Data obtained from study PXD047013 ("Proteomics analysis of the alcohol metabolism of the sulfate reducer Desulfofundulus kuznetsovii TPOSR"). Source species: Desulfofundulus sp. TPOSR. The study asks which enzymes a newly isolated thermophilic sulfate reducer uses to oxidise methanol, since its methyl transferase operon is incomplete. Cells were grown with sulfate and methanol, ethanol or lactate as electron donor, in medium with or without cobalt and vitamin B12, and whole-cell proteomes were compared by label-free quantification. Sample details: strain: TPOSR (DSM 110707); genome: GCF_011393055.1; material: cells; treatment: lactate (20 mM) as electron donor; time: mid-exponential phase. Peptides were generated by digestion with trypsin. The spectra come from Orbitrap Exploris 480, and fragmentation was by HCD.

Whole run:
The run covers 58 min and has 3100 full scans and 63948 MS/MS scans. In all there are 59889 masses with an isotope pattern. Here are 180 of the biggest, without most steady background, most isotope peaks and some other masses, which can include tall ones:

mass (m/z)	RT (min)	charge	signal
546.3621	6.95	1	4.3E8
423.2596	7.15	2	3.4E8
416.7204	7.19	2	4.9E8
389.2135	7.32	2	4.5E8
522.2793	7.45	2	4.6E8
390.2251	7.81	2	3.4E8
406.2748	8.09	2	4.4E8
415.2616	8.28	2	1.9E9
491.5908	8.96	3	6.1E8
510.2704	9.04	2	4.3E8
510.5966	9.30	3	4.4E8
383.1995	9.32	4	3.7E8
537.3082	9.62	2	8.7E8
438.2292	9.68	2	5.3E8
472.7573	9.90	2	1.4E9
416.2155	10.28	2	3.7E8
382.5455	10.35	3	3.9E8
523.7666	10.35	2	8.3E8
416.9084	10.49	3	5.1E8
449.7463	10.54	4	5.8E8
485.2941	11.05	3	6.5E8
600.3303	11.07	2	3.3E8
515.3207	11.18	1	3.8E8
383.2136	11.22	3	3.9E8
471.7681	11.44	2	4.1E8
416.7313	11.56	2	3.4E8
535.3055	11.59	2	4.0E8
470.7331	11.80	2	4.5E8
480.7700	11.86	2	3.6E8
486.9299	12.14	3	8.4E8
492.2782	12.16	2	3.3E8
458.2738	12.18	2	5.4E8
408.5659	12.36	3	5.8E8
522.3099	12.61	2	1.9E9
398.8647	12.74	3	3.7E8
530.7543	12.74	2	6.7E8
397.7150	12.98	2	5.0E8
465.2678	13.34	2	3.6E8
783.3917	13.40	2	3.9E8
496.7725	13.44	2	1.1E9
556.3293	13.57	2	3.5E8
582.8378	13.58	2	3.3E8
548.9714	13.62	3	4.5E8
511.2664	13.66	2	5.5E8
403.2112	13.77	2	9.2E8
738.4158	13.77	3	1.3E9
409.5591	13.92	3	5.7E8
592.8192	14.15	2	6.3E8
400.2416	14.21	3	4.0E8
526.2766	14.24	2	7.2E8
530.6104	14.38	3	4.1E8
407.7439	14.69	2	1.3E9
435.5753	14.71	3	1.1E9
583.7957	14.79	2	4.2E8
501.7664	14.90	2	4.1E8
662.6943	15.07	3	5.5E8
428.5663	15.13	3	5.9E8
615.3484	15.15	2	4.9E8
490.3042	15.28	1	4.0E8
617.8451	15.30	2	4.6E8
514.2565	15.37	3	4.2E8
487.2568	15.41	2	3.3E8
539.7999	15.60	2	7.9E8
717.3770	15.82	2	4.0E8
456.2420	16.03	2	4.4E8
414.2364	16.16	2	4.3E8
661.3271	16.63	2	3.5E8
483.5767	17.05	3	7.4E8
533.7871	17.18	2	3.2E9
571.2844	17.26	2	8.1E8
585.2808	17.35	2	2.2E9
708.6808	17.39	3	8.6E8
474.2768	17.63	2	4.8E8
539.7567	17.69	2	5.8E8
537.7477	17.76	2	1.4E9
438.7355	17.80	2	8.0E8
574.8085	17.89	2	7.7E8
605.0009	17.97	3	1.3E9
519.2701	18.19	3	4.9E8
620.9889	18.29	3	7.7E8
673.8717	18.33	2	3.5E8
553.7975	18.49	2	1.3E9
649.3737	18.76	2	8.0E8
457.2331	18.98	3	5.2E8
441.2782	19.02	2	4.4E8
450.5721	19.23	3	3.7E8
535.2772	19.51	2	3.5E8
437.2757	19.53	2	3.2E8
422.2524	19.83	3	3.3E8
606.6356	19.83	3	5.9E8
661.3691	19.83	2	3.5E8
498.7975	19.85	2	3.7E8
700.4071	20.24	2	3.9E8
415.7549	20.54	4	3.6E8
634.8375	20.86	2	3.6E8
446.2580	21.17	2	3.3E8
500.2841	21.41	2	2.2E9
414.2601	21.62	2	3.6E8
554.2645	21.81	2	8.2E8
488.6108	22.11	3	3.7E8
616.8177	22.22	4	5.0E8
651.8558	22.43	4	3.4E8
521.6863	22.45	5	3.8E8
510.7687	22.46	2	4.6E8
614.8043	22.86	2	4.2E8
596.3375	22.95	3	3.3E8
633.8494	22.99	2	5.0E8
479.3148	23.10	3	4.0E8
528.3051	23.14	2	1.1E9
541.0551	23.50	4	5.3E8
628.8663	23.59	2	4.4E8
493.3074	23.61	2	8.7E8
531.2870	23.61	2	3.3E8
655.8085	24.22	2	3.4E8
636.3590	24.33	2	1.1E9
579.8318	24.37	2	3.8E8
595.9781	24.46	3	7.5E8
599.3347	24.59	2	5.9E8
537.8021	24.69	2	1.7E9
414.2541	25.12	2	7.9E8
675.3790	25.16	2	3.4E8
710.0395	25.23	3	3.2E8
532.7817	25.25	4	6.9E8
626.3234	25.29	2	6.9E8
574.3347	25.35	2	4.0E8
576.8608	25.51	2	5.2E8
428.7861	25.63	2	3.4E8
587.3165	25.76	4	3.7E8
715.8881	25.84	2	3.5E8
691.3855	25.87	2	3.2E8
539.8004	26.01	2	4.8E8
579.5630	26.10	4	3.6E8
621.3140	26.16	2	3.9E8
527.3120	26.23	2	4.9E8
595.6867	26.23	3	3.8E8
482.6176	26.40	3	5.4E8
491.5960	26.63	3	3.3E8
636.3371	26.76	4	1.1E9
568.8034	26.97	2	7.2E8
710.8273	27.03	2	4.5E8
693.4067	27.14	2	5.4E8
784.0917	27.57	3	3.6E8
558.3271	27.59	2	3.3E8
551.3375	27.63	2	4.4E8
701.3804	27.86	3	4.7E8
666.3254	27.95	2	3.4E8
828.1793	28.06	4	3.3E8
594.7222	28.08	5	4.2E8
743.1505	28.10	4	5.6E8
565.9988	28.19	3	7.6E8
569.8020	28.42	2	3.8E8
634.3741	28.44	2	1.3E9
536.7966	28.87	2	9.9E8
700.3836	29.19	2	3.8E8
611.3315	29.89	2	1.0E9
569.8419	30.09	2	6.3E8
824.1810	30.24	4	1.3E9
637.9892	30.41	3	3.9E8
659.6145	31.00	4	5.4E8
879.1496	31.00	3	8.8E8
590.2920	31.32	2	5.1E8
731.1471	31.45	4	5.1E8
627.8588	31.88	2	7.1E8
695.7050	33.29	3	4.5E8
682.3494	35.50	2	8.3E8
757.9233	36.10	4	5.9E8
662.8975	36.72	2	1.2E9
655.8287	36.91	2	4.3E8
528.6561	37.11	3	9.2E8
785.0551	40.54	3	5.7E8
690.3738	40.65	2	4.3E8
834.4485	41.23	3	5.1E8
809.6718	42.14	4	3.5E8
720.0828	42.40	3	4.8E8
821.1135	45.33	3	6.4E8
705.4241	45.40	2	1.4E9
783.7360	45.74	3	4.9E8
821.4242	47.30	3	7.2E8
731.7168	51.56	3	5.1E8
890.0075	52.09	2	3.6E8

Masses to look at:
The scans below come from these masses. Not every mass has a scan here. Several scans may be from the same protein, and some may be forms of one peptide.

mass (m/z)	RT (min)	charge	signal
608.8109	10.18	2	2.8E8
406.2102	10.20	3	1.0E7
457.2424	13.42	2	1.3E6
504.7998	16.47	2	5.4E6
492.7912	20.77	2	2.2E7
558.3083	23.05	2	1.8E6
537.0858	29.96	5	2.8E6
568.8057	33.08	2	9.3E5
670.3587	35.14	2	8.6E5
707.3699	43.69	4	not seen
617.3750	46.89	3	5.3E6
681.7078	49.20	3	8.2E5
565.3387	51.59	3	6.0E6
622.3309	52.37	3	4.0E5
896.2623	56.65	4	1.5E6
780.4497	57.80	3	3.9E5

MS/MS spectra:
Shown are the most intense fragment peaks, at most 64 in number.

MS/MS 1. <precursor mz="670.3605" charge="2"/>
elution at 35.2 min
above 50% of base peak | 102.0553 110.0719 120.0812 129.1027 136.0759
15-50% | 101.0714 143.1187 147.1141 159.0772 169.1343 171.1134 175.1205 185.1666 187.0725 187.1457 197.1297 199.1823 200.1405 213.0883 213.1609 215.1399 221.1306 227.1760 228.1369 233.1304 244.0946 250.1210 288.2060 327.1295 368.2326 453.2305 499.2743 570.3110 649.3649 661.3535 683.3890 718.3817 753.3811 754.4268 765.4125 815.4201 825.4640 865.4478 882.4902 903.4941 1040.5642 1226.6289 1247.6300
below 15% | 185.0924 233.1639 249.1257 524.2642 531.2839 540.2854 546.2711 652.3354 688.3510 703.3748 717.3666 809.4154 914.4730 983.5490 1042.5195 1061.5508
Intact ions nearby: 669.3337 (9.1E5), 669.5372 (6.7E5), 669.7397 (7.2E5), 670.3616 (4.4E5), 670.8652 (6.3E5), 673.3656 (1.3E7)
Explained peaks: 102.0553 is imm(E), 110.0719 is imm(H), 143.1187 is a2, 171.1134 is b2, 213.1609 is y2-18, 244.0946 is int GEG, 368.2326 is y3, 453.2305 is int LAMH, 499.2743 is y4, 546.2711 is b12-18^2+, 570.3110 is y5, 661.3535 is precursor-18^2+, 683.3890 is y6, 754.4268 is y7, 825.4640 is y8, 882.4902 is y9, 983.5490 is y10, 1040.5642 is y11, 1226.6289 is y13
Interpretation: LGEGTGAALAMHLV
Probability: 0.99

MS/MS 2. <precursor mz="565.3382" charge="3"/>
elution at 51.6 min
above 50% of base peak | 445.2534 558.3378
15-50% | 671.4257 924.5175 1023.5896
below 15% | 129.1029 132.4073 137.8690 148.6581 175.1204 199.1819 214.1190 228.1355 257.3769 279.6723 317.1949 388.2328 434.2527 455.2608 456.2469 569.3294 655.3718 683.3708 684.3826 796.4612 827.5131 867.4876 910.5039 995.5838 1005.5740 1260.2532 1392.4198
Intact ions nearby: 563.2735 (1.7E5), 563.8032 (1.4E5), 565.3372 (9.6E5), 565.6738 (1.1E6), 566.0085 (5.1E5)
Explained peaks: 129.1029 is a2, 175.1204 is y1, 214.1190 is b3, 228.1355 is int GGL, 279.6723 is y6^2+, 317.1949 is y3, 388.2328 is y4, 445.2534 is y5, 456.2469 is b5, 558.3378 is y6, 569.3294 is b6, 671.4257 is y7, 683.3708 is b8, 796.4612 is b9, 827.5131 is y9, 867.4876 is b10, 924.5175 is b11, 1005.5740 is b12-18, 1023.5896 is b12
Interpretation: VGGLEIGGLAGVILGAAAR
Probability: 0.99

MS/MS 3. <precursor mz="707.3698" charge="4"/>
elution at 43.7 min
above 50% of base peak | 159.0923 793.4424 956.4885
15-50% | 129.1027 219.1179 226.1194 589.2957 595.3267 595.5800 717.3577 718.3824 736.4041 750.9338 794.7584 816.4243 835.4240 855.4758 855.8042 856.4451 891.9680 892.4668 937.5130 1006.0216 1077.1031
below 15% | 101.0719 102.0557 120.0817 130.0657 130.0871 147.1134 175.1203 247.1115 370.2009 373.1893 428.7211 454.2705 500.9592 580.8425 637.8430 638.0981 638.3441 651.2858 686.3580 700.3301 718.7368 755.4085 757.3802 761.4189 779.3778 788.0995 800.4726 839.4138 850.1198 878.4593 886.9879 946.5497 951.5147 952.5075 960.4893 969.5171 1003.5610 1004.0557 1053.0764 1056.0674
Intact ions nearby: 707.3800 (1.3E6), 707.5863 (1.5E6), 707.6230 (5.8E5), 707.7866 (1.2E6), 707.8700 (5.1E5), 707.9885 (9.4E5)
Explained peaks: 101.0719 is imm(Q), 102.0557 is imm(E), 175.1203 is y1, 226.1194 is b3, 589.2957 is y5, 700.3301 is y6-17, 717.3577 is y6, 757.3802 is b14^2+, 816.4243 is y7, 835.4240 is b16^2+, 891.9680 is b17^2+, 892.4668 is b17^2+ 13C, 956.4885 is b18^2+, 969.5171 is y18-17^2+, 1006.0216 is b19^2+
Interpretation: GPAMTREEAVRSVEVGIEVVQGEIDR
Probability: 0.90

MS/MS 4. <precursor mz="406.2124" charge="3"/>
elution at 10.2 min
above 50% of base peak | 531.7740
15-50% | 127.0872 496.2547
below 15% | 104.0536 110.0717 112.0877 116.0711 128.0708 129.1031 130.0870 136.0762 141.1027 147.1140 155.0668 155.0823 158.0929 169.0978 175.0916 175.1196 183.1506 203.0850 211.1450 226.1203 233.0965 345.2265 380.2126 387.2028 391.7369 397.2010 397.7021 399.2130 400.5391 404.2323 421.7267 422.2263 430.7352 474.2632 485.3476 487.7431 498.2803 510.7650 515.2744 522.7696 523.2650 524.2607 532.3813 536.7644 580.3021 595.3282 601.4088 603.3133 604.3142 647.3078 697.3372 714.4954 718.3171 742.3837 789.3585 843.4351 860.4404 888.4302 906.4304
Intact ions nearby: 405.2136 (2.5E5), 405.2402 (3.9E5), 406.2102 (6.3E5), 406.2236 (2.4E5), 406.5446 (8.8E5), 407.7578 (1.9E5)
Explained peaks: 104.0536 is imm(M), 112.0877 is imm(R-17), 127.0872 is a2, 141.1027 is int PA-28, 155.0823 is b2, 158.0929 is y1-17, 169.0978 is int PA, 175.0916 is int AM-28, 175.1196 is y1, 203.0850 is int AM, 226.1203 is b3, 233.0965 is int MT, 345.2265 is y3, 380.2126 is y6^2+, 387.2028 is y10^3+, 400.5391 is precursor-17^3+, 421.7267 is y7-18^2+, 422.2263 is y7-17^2+, 430.7352 is y7^2+, 487.7431 is y8-17^2+, 496.2547 is y8^2+, 522.7696 is y9-18^2+, 523.2650 is y9-17^2+, 531.7740 is y9^2+, 580.3021 is y10^2+, 603.3133 is y5, 742.3837 is y6-17, 843.4351 is y7-17
Interpretation: GPAMTREEAVR
Probability: 0.90

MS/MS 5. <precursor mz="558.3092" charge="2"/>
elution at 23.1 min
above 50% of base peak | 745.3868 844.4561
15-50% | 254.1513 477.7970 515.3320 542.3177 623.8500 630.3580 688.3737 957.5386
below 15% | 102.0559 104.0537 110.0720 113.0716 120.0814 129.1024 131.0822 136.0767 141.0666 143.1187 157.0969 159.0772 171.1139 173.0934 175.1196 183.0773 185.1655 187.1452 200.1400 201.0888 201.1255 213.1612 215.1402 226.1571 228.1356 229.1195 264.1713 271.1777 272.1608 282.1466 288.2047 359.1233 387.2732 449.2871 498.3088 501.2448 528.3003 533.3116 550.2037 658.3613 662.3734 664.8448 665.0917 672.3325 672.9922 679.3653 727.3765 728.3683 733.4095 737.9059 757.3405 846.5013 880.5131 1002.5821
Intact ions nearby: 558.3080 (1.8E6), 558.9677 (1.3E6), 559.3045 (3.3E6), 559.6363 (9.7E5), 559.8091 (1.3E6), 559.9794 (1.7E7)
Explained peaks: 102.0559 is imm(E), 131.0822 is a2, 141.0666 is b2-18, 159.0772 is b2, 175.1196 is y1, 185.1655 is int LV-28, 187.1452 is int TL-28, 201.1255 is int EV-28, 213.1612 is int LV, 215.1402 is int TL, 229.1195 is int EV, 254.1513 is b3-18, 271.1777 is y2-17, 272.1608 is b3, 288.2047 is y2, 359.1233 is int NDE, 387.2732 is y3, 498.3088 is y4-18, 727.3765 is y6-18, 745.3868 is y6, 844.4561 is y7, 957.5386 is y8
Interpretation: GTLVNDEVLR
Probability: 0.90
Further peaks fit a co-eluting peptide: IGVIATEATIK (2+, m/z 558.34): 171.1139 is b2, 662.3734 is y6, 733.4095 is y7, 846.5013 is y8, 1002.5821 is y10

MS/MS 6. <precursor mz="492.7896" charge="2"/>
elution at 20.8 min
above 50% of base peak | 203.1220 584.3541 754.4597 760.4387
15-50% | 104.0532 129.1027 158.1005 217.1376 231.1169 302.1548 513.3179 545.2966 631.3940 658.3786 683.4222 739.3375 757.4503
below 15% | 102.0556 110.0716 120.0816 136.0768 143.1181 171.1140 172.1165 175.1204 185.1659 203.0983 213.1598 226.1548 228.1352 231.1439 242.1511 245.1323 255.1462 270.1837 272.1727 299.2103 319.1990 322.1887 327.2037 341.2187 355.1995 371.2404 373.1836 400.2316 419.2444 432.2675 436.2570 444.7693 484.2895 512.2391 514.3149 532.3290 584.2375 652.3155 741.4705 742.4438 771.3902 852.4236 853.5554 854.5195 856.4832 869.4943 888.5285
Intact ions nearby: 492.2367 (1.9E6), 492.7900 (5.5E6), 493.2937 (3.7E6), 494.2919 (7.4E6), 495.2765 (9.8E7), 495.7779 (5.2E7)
Explained peaks: 104.0532 is imm(M), 143.1181 is int VA-28, 171.1140 is int VA, 175.1204 is y1, 203.1220 is a2, 231.1169 is b2, 242.1511 is int LQ, 255.1462 is y2-17, 270.1837 is int VAV, 272.1727 is y2, 302.1548 is b3, 341.2187 is int VAVA, 400.2316 is y3, 513.3179 is y4, 584.3541 is y5, 683.4222 is y6, 754.4597 is y7
Interpretation: MVAVALQPR
Probability: 0.99

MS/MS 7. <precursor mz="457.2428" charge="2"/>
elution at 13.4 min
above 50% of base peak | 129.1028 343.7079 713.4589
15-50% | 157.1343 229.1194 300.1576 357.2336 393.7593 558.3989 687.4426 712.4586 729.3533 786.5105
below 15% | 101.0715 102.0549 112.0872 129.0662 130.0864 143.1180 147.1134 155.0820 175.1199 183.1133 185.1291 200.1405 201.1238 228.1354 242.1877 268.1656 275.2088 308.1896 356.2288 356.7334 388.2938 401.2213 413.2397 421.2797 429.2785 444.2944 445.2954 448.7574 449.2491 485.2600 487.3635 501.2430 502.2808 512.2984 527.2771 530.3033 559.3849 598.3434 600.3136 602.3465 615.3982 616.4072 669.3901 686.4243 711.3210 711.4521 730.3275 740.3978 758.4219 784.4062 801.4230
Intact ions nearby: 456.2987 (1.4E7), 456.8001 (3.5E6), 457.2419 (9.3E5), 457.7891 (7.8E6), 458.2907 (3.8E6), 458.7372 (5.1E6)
Explained peaks: 102.0549 is imm(E), 112.0872 is imm(R-17), 157.1343 is a2, 185.1291 is b2, 413.2397 is b4, 501.2430 is y4, 600.3136 is y5, 729.3533 is y6
Interpretation: ALEVNRPD
Probability: 0.55

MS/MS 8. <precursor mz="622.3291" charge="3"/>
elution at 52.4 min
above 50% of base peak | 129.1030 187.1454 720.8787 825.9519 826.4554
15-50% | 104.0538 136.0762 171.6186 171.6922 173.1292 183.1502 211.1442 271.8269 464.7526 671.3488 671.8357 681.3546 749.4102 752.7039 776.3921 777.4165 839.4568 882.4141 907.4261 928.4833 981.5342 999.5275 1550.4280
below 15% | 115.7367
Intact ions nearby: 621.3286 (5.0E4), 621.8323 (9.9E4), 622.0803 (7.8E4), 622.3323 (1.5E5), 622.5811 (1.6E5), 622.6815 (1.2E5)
Explained peaks: nothing assigned
Interpretation: not identified

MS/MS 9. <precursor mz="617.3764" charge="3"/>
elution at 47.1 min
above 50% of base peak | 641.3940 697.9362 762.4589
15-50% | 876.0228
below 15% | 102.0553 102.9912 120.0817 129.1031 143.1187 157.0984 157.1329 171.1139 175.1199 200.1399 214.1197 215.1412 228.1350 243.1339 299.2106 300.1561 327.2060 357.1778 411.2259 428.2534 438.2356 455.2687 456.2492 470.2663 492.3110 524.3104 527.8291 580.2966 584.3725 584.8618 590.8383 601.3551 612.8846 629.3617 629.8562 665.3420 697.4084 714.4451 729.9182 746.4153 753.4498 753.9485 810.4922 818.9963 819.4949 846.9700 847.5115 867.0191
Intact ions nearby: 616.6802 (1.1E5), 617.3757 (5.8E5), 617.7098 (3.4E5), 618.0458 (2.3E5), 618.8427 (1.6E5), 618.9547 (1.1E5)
Relative to scan 2, this peptide measures about 156.11 Da heavier. Recurring here: that scan's b3, b5 and y1. Shifted by that mass: scan 2's y5 to 601.3551 (y6 here), y6 to 714.4451 (y7 here).
Explained peaks: 102.0553 is imm(E), 129.1031 is a2, 143.1187 is int GL-28, 157.0984 is b2, 171.1139 is int GL, 175.1199 is y1, 214.1197 is b3, 215.1412 is int LE-28, 228.1350 is int GGL, 243.1339 is int LE, 299.2106 is a4, 300.1561 is int GLE, 327.2060 is b4, 357.1778 is int GGLE, 428.2534 is a5, 438.2356 is b5-18, 456.2492 is b5, 492.3110 is y10^2+, 527.8291 is y11^2+, 584.3725 is y12^2+, 601.3551 is y6, 612.8846 is y13^2+, 641.3940 is y14^2+, 697.4084 is y7-17, 697.9362 is y15^2+, 714.4451 is y7, 753.4498 is y16-18^2+, 753.9485 is y16-17^2+, 762.4589 is y16^2+, 810.4922 is y8-17, 818.9963 is y17^2+, 819.4949 is y17^2+ 13C, 847.5115 is y18^2+, 867.0191 is y19-18^2+, 876.0228 is y19^2+
Interpretation: VGGLEIGGLAGVILGAAARR
Probability: 0.99

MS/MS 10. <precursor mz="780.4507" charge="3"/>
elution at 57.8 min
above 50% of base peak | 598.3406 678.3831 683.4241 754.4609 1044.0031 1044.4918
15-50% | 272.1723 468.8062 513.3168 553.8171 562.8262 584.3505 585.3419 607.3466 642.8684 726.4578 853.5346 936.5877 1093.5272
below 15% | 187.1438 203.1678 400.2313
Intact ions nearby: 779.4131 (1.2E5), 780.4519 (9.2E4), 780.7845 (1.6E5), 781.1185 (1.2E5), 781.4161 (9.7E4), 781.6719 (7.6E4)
Relative to scan 6, this peptide measures about 1354.77 Da heavier. Shared peaks include scan 6's y2, y3, y4, y5, y6 and y7.
Explained peaks: 272.1723 is y2, 400.2313 is y3, 513.3168 is y4, 584.3505 is y5, 683.4241 is y6, 754.4609 is y7, 853.5346 is y8
Interpretation: VPVVIDGFITTAAAMVAVALQPR
Probability: 0.90

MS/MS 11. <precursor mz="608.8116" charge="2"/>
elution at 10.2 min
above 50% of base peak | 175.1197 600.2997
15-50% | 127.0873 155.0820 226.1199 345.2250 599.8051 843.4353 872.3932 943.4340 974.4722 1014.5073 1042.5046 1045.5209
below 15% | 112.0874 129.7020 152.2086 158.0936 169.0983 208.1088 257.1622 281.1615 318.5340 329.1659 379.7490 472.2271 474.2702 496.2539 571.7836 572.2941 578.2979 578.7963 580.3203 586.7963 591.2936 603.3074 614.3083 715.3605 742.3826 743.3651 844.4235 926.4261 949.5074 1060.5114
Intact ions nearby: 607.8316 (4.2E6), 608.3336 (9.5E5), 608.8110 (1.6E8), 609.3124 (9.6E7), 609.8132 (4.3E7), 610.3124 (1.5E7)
The same neutral mass as scan 4, in a different charge state and at about the same time. Recurring here: that scan's b2, b3, y1, y3, y5 and y8^2+.
Explained peaks: 112.0874 is imm(R-17), 127.0873 is a2, 155.0820 is b2, 158.0936 is y1-17, 169.0983 is int PA, 175.1197 is y1, 208.1088 is b3-18, 226.1199 is b3, 257.1622 is y2-17, 345.2250 is y3, 472.2271 is b9^2+, 474.2702 is y4, 496.2539 is y8^2+, 571.7836 is y10-17^2+, 599.8051 is precursor-18^2+, 600.2997 is precursor-17^2+, 603.3074 is y5, 614.3083 is b6, 715.3605 is a7, 742.3826 is y6-17, 743.3651 is b7, 843.4353 is y7-17, 872.3932 is b8, 943.4340 is b9, 974.4722 is y8-17, 1014.5073 is a10, 1042.5046 is b10, 1045.5209 is y9-17
Interpretation: GPAMTREEAVR
Probability: 0.99

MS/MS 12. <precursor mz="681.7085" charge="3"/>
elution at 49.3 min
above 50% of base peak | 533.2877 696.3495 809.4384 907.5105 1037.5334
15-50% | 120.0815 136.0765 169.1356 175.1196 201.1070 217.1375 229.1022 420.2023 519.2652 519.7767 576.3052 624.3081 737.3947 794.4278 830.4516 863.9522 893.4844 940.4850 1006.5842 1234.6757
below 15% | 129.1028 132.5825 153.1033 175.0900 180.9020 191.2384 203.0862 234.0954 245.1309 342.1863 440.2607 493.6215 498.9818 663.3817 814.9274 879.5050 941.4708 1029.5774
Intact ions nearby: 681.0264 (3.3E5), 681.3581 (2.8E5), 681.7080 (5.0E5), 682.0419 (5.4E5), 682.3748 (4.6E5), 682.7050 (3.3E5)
Explained peaks: 136.0765 is imm(Y), 175.1196 is y1, 201.1070 is int PM-28, 217.1375 is a2, 229.1022 is int PM, 245.1309 is b2, 342.1863 is int PML, 420.2023 is y3, 519.2652 is y8^2+, 533.2877 is y4, 624.3081 is b5, 696.3495 is y5, 737.3947 is b6, 794.4278 is b7, 809.4384 is y6, 907.5105 is b8, 940.4850 is y7, 1006.5842 is b9, 1037.5334 is y8, 1234.6757 is b11
Interpretation: LMLEHLGLVPMLYLNMR
Probability: 0.99

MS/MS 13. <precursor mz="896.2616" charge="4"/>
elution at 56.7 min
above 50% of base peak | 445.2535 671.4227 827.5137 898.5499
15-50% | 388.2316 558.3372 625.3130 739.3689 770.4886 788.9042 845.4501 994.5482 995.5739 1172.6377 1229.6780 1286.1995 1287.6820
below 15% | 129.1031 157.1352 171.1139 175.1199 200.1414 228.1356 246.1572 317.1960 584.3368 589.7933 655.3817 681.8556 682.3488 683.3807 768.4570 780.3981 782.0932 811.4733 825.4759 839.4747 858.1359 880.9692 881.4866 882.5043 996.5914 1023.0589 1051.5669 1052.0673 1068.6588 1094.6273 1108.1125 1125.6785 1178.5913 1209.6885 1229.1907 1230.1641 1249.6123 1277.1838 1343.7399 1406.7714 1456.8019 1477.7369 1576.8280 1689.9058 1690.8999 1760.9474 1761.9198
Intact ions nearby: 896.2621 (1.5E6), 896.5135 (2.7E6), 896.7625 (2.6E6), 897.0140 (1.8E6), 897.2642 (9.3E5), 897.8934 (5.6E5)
Against scan 2, this peptide measures about 1888.02 Da heavier. Recurring here: scan 2's y1, y3, y4, y5, y6, y7 and y9.
Explained peaks: 157.1352 is a2, 171.1139 is int GL, 175.1199 is y1, 200.1414 is int AK, 228.1356 is int GGL, 246.1572 is y2, 317.1960 is y3, 388.2316 is y4, 445.2535 is y5, 558.3372 is y6, 589.7933 is b11^2+, 625.3130 is b12^2+, 671.4227 is y7, 681.8556 is b13^2+, 683.3807 is b6, 739.3689 is b14^2+, 770.4886 is y8, 780.3981 is b15-17^2+, 782.0932 is b23^3+, 788.9042 is b15^2+, 827.5137 is y9, 845.4501 is b16^2+, 880.9692 is b17^2+, 898.5499 is y10, 994.5482 is b19^2+, 1023.0589 is b20^2+, 1051.5669 is b21^2+, 1052.0673 is b21^2+ 13C, 1068.6588 is y12, 1108.1125 is b22^2+, 1125.6785 is y13, 1172.6377 is b23^2+, 1178.5913 is b11, 1229.1907 is b24^2+, 1249.6123 is b12, 1277.1838 is b26-18^2+, 1286.1995 is b26^2+, 1406.7714 is b29^2+, 1477.7369 is b14, 1689.9058 is b16, 1690.8999 is b16 13C
Interpretation: ALEVNRPDPADALDVLAKVGGLEIGGLAGVILGAAAR
Probability: 0.99

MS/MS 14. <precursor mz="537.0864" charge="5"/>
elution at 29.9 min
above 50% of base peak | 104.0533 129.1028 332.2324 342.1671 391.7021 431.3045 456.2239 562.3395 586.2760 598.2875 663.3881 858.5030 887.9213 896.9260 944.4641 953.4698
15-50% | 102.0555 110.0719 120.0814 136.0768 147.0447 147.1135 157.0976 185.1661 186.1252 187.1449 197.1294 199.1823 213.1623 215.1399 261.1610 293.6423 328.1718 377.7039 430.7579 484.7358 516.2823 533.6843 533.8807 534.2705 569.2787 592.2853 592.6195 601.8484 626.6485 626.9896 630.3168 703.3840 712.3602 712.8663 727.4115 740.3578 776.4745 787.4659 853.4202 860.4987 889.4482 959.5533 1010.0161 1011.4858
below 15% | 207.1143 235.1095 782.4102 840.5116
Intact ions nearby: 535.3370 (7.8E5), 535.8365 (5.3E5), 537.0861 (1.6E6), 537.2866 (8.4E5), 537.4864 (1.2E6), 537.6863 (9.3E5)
Explained peaks: 102.0555 is imm(E), 104.0533 is imm(M), 110.0719 is imm(H), 120.0814 is imm(F), 129.1028 is y1-18, 136.0768 is imm(Y), 147.1135 is y1, 157.0976 is int GV, 186.1252 is int GK, 187.1449 is int LT-28, 197.1294 is int PV, 215.1399 is int LT, 293.6423 is b4^2+, 332.2324 is y3, 342.1671 is b5^2+, 391.7021 is b6^2+, 431.3045 is y4, 456.2239 is b7^2+, 484.7358 is b8^2+, 533.6843 is precursor-17^5+, 533.8807 is precursor-17^5+ 13C, 534.2705 is b9^2+, 562.3395 is y5, 569.2787 is b14^3+, 586.2760 is b4, 601.8484 is y11^2+, 663.3881 is y6, 740.3578 is b12^2+, 776.4745 is y7, 853.4202 is b14^2+, 887.9213 is b15-18^2+, 896.9260 is b15^2+, 944.4641 is b16-18^2+, 953.4698 is b16^2+, 959.5533 is y9-17, 1010.0161 is b17^2+
Interpretation: HREYPVEGVQFHPESILTMVGKK
Probability: 0.99

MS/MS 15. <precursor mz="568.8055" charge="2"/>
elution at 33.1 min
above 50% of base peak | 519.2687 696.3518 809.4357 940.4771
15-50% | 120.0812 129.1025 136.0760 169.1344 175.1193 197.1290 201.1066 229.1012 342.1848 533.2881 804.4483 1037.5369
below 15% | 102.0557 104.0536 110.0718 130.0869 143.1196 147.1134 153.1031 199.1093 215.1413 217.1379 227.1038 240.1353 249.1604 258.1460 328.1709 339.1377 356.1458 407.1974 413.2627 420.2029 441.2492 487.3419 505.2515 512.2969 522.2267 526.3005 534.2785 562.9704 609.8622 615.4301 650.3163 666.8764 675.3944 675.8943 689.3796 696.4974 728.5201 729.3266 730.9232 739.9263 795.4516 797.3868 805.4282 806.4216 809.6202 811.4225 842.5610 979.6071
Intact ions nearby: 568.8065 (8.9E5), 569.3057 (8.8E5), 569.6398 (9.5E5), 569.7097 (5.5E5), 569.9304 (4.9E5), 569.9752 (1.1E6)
Relative to scan 12, this peptide measures about 906.51 Da lighter. Shared peaks include that scan's y1, y3, y4, y5, y6, y7, y8 and y8^2+. Shifted by that mass: that scan's b11 to 328.1709 (b3 here).
Explained peaks: 104.0536 is imm(M), 136.0760 is imm(Y), 169.1344 is a2, 175.1193 is y1, 197.1290 is b2, 201.1066 is int PM-28, 229.1012 is int PM, 328.1709 is b3, 342.1848 is int PML, 420.2029 is y3, 505.2515 is int PMLY, 519.2687 is y8^2+, 533.2881 is y4, 696.3518 is y5, 809.4357 is y6, 940.4771 is y7, 1037.5369 is y8
Interpretation: VPMLYLNMR
Probability: 0.99

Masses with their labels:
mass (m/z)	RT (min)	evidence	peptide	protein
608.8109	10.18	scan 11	GPAMTREEAVR	cobT
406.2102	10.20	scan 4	GPAMTREEAVR	cobT
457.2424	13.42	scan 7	ALEVNRPD (uncertain)	cobT, if the peptide is right
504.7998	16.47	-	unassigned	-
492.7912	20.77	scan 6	MVAVALQPR	cobT
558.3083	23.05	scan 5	GTLVNDEVLR	cobT (or a close relative)
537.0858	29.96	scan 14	HREYPVEGVQFHPESILTMVGKK	Anthranilate synthase component 2 (A0A1M6EIP6)
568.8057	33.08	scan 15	VPMLYLNMR	cobT
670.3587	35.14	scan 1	LGEGTGAALAMHLV	cobT
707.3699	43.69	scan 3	GPAMTREEAVRSVEVGIEVVQGEIDR	cobT
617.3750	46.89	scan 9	VGGLEIGGLAGVILGAAARR	cobT
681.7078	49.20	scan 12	LMLEHLGLVPMLYLNMR	cobT
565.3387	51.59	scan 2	VGGLEIGGLAGVILGAAAR	cobT
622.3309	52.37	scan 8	unassigned	-
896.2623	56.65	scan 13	ALEVNRPDPADALDVLAKVGGLEIGGLAGVILGAAAR	cobT
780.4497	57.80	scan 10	VPVVIDGFITTAAAMVAVALQPR	cobT

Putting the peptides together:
- Scans 1, 2, 3, 4, 5, 6, 9, 10, 11, 12, 13 and 15: 11 peptides of Nicotinate-nucleotide--dimethylbenzimidazole phosphoribosyltransferase (cobT, A0A1M6EZJ1, Desulfofundulus thermosubterraneus). These scans cover residues 139-164, 201-210, 219-279 and 297-327 of its 355 residues. 1 of the peptides could also come from a close relative. Scan 7 may belong here too.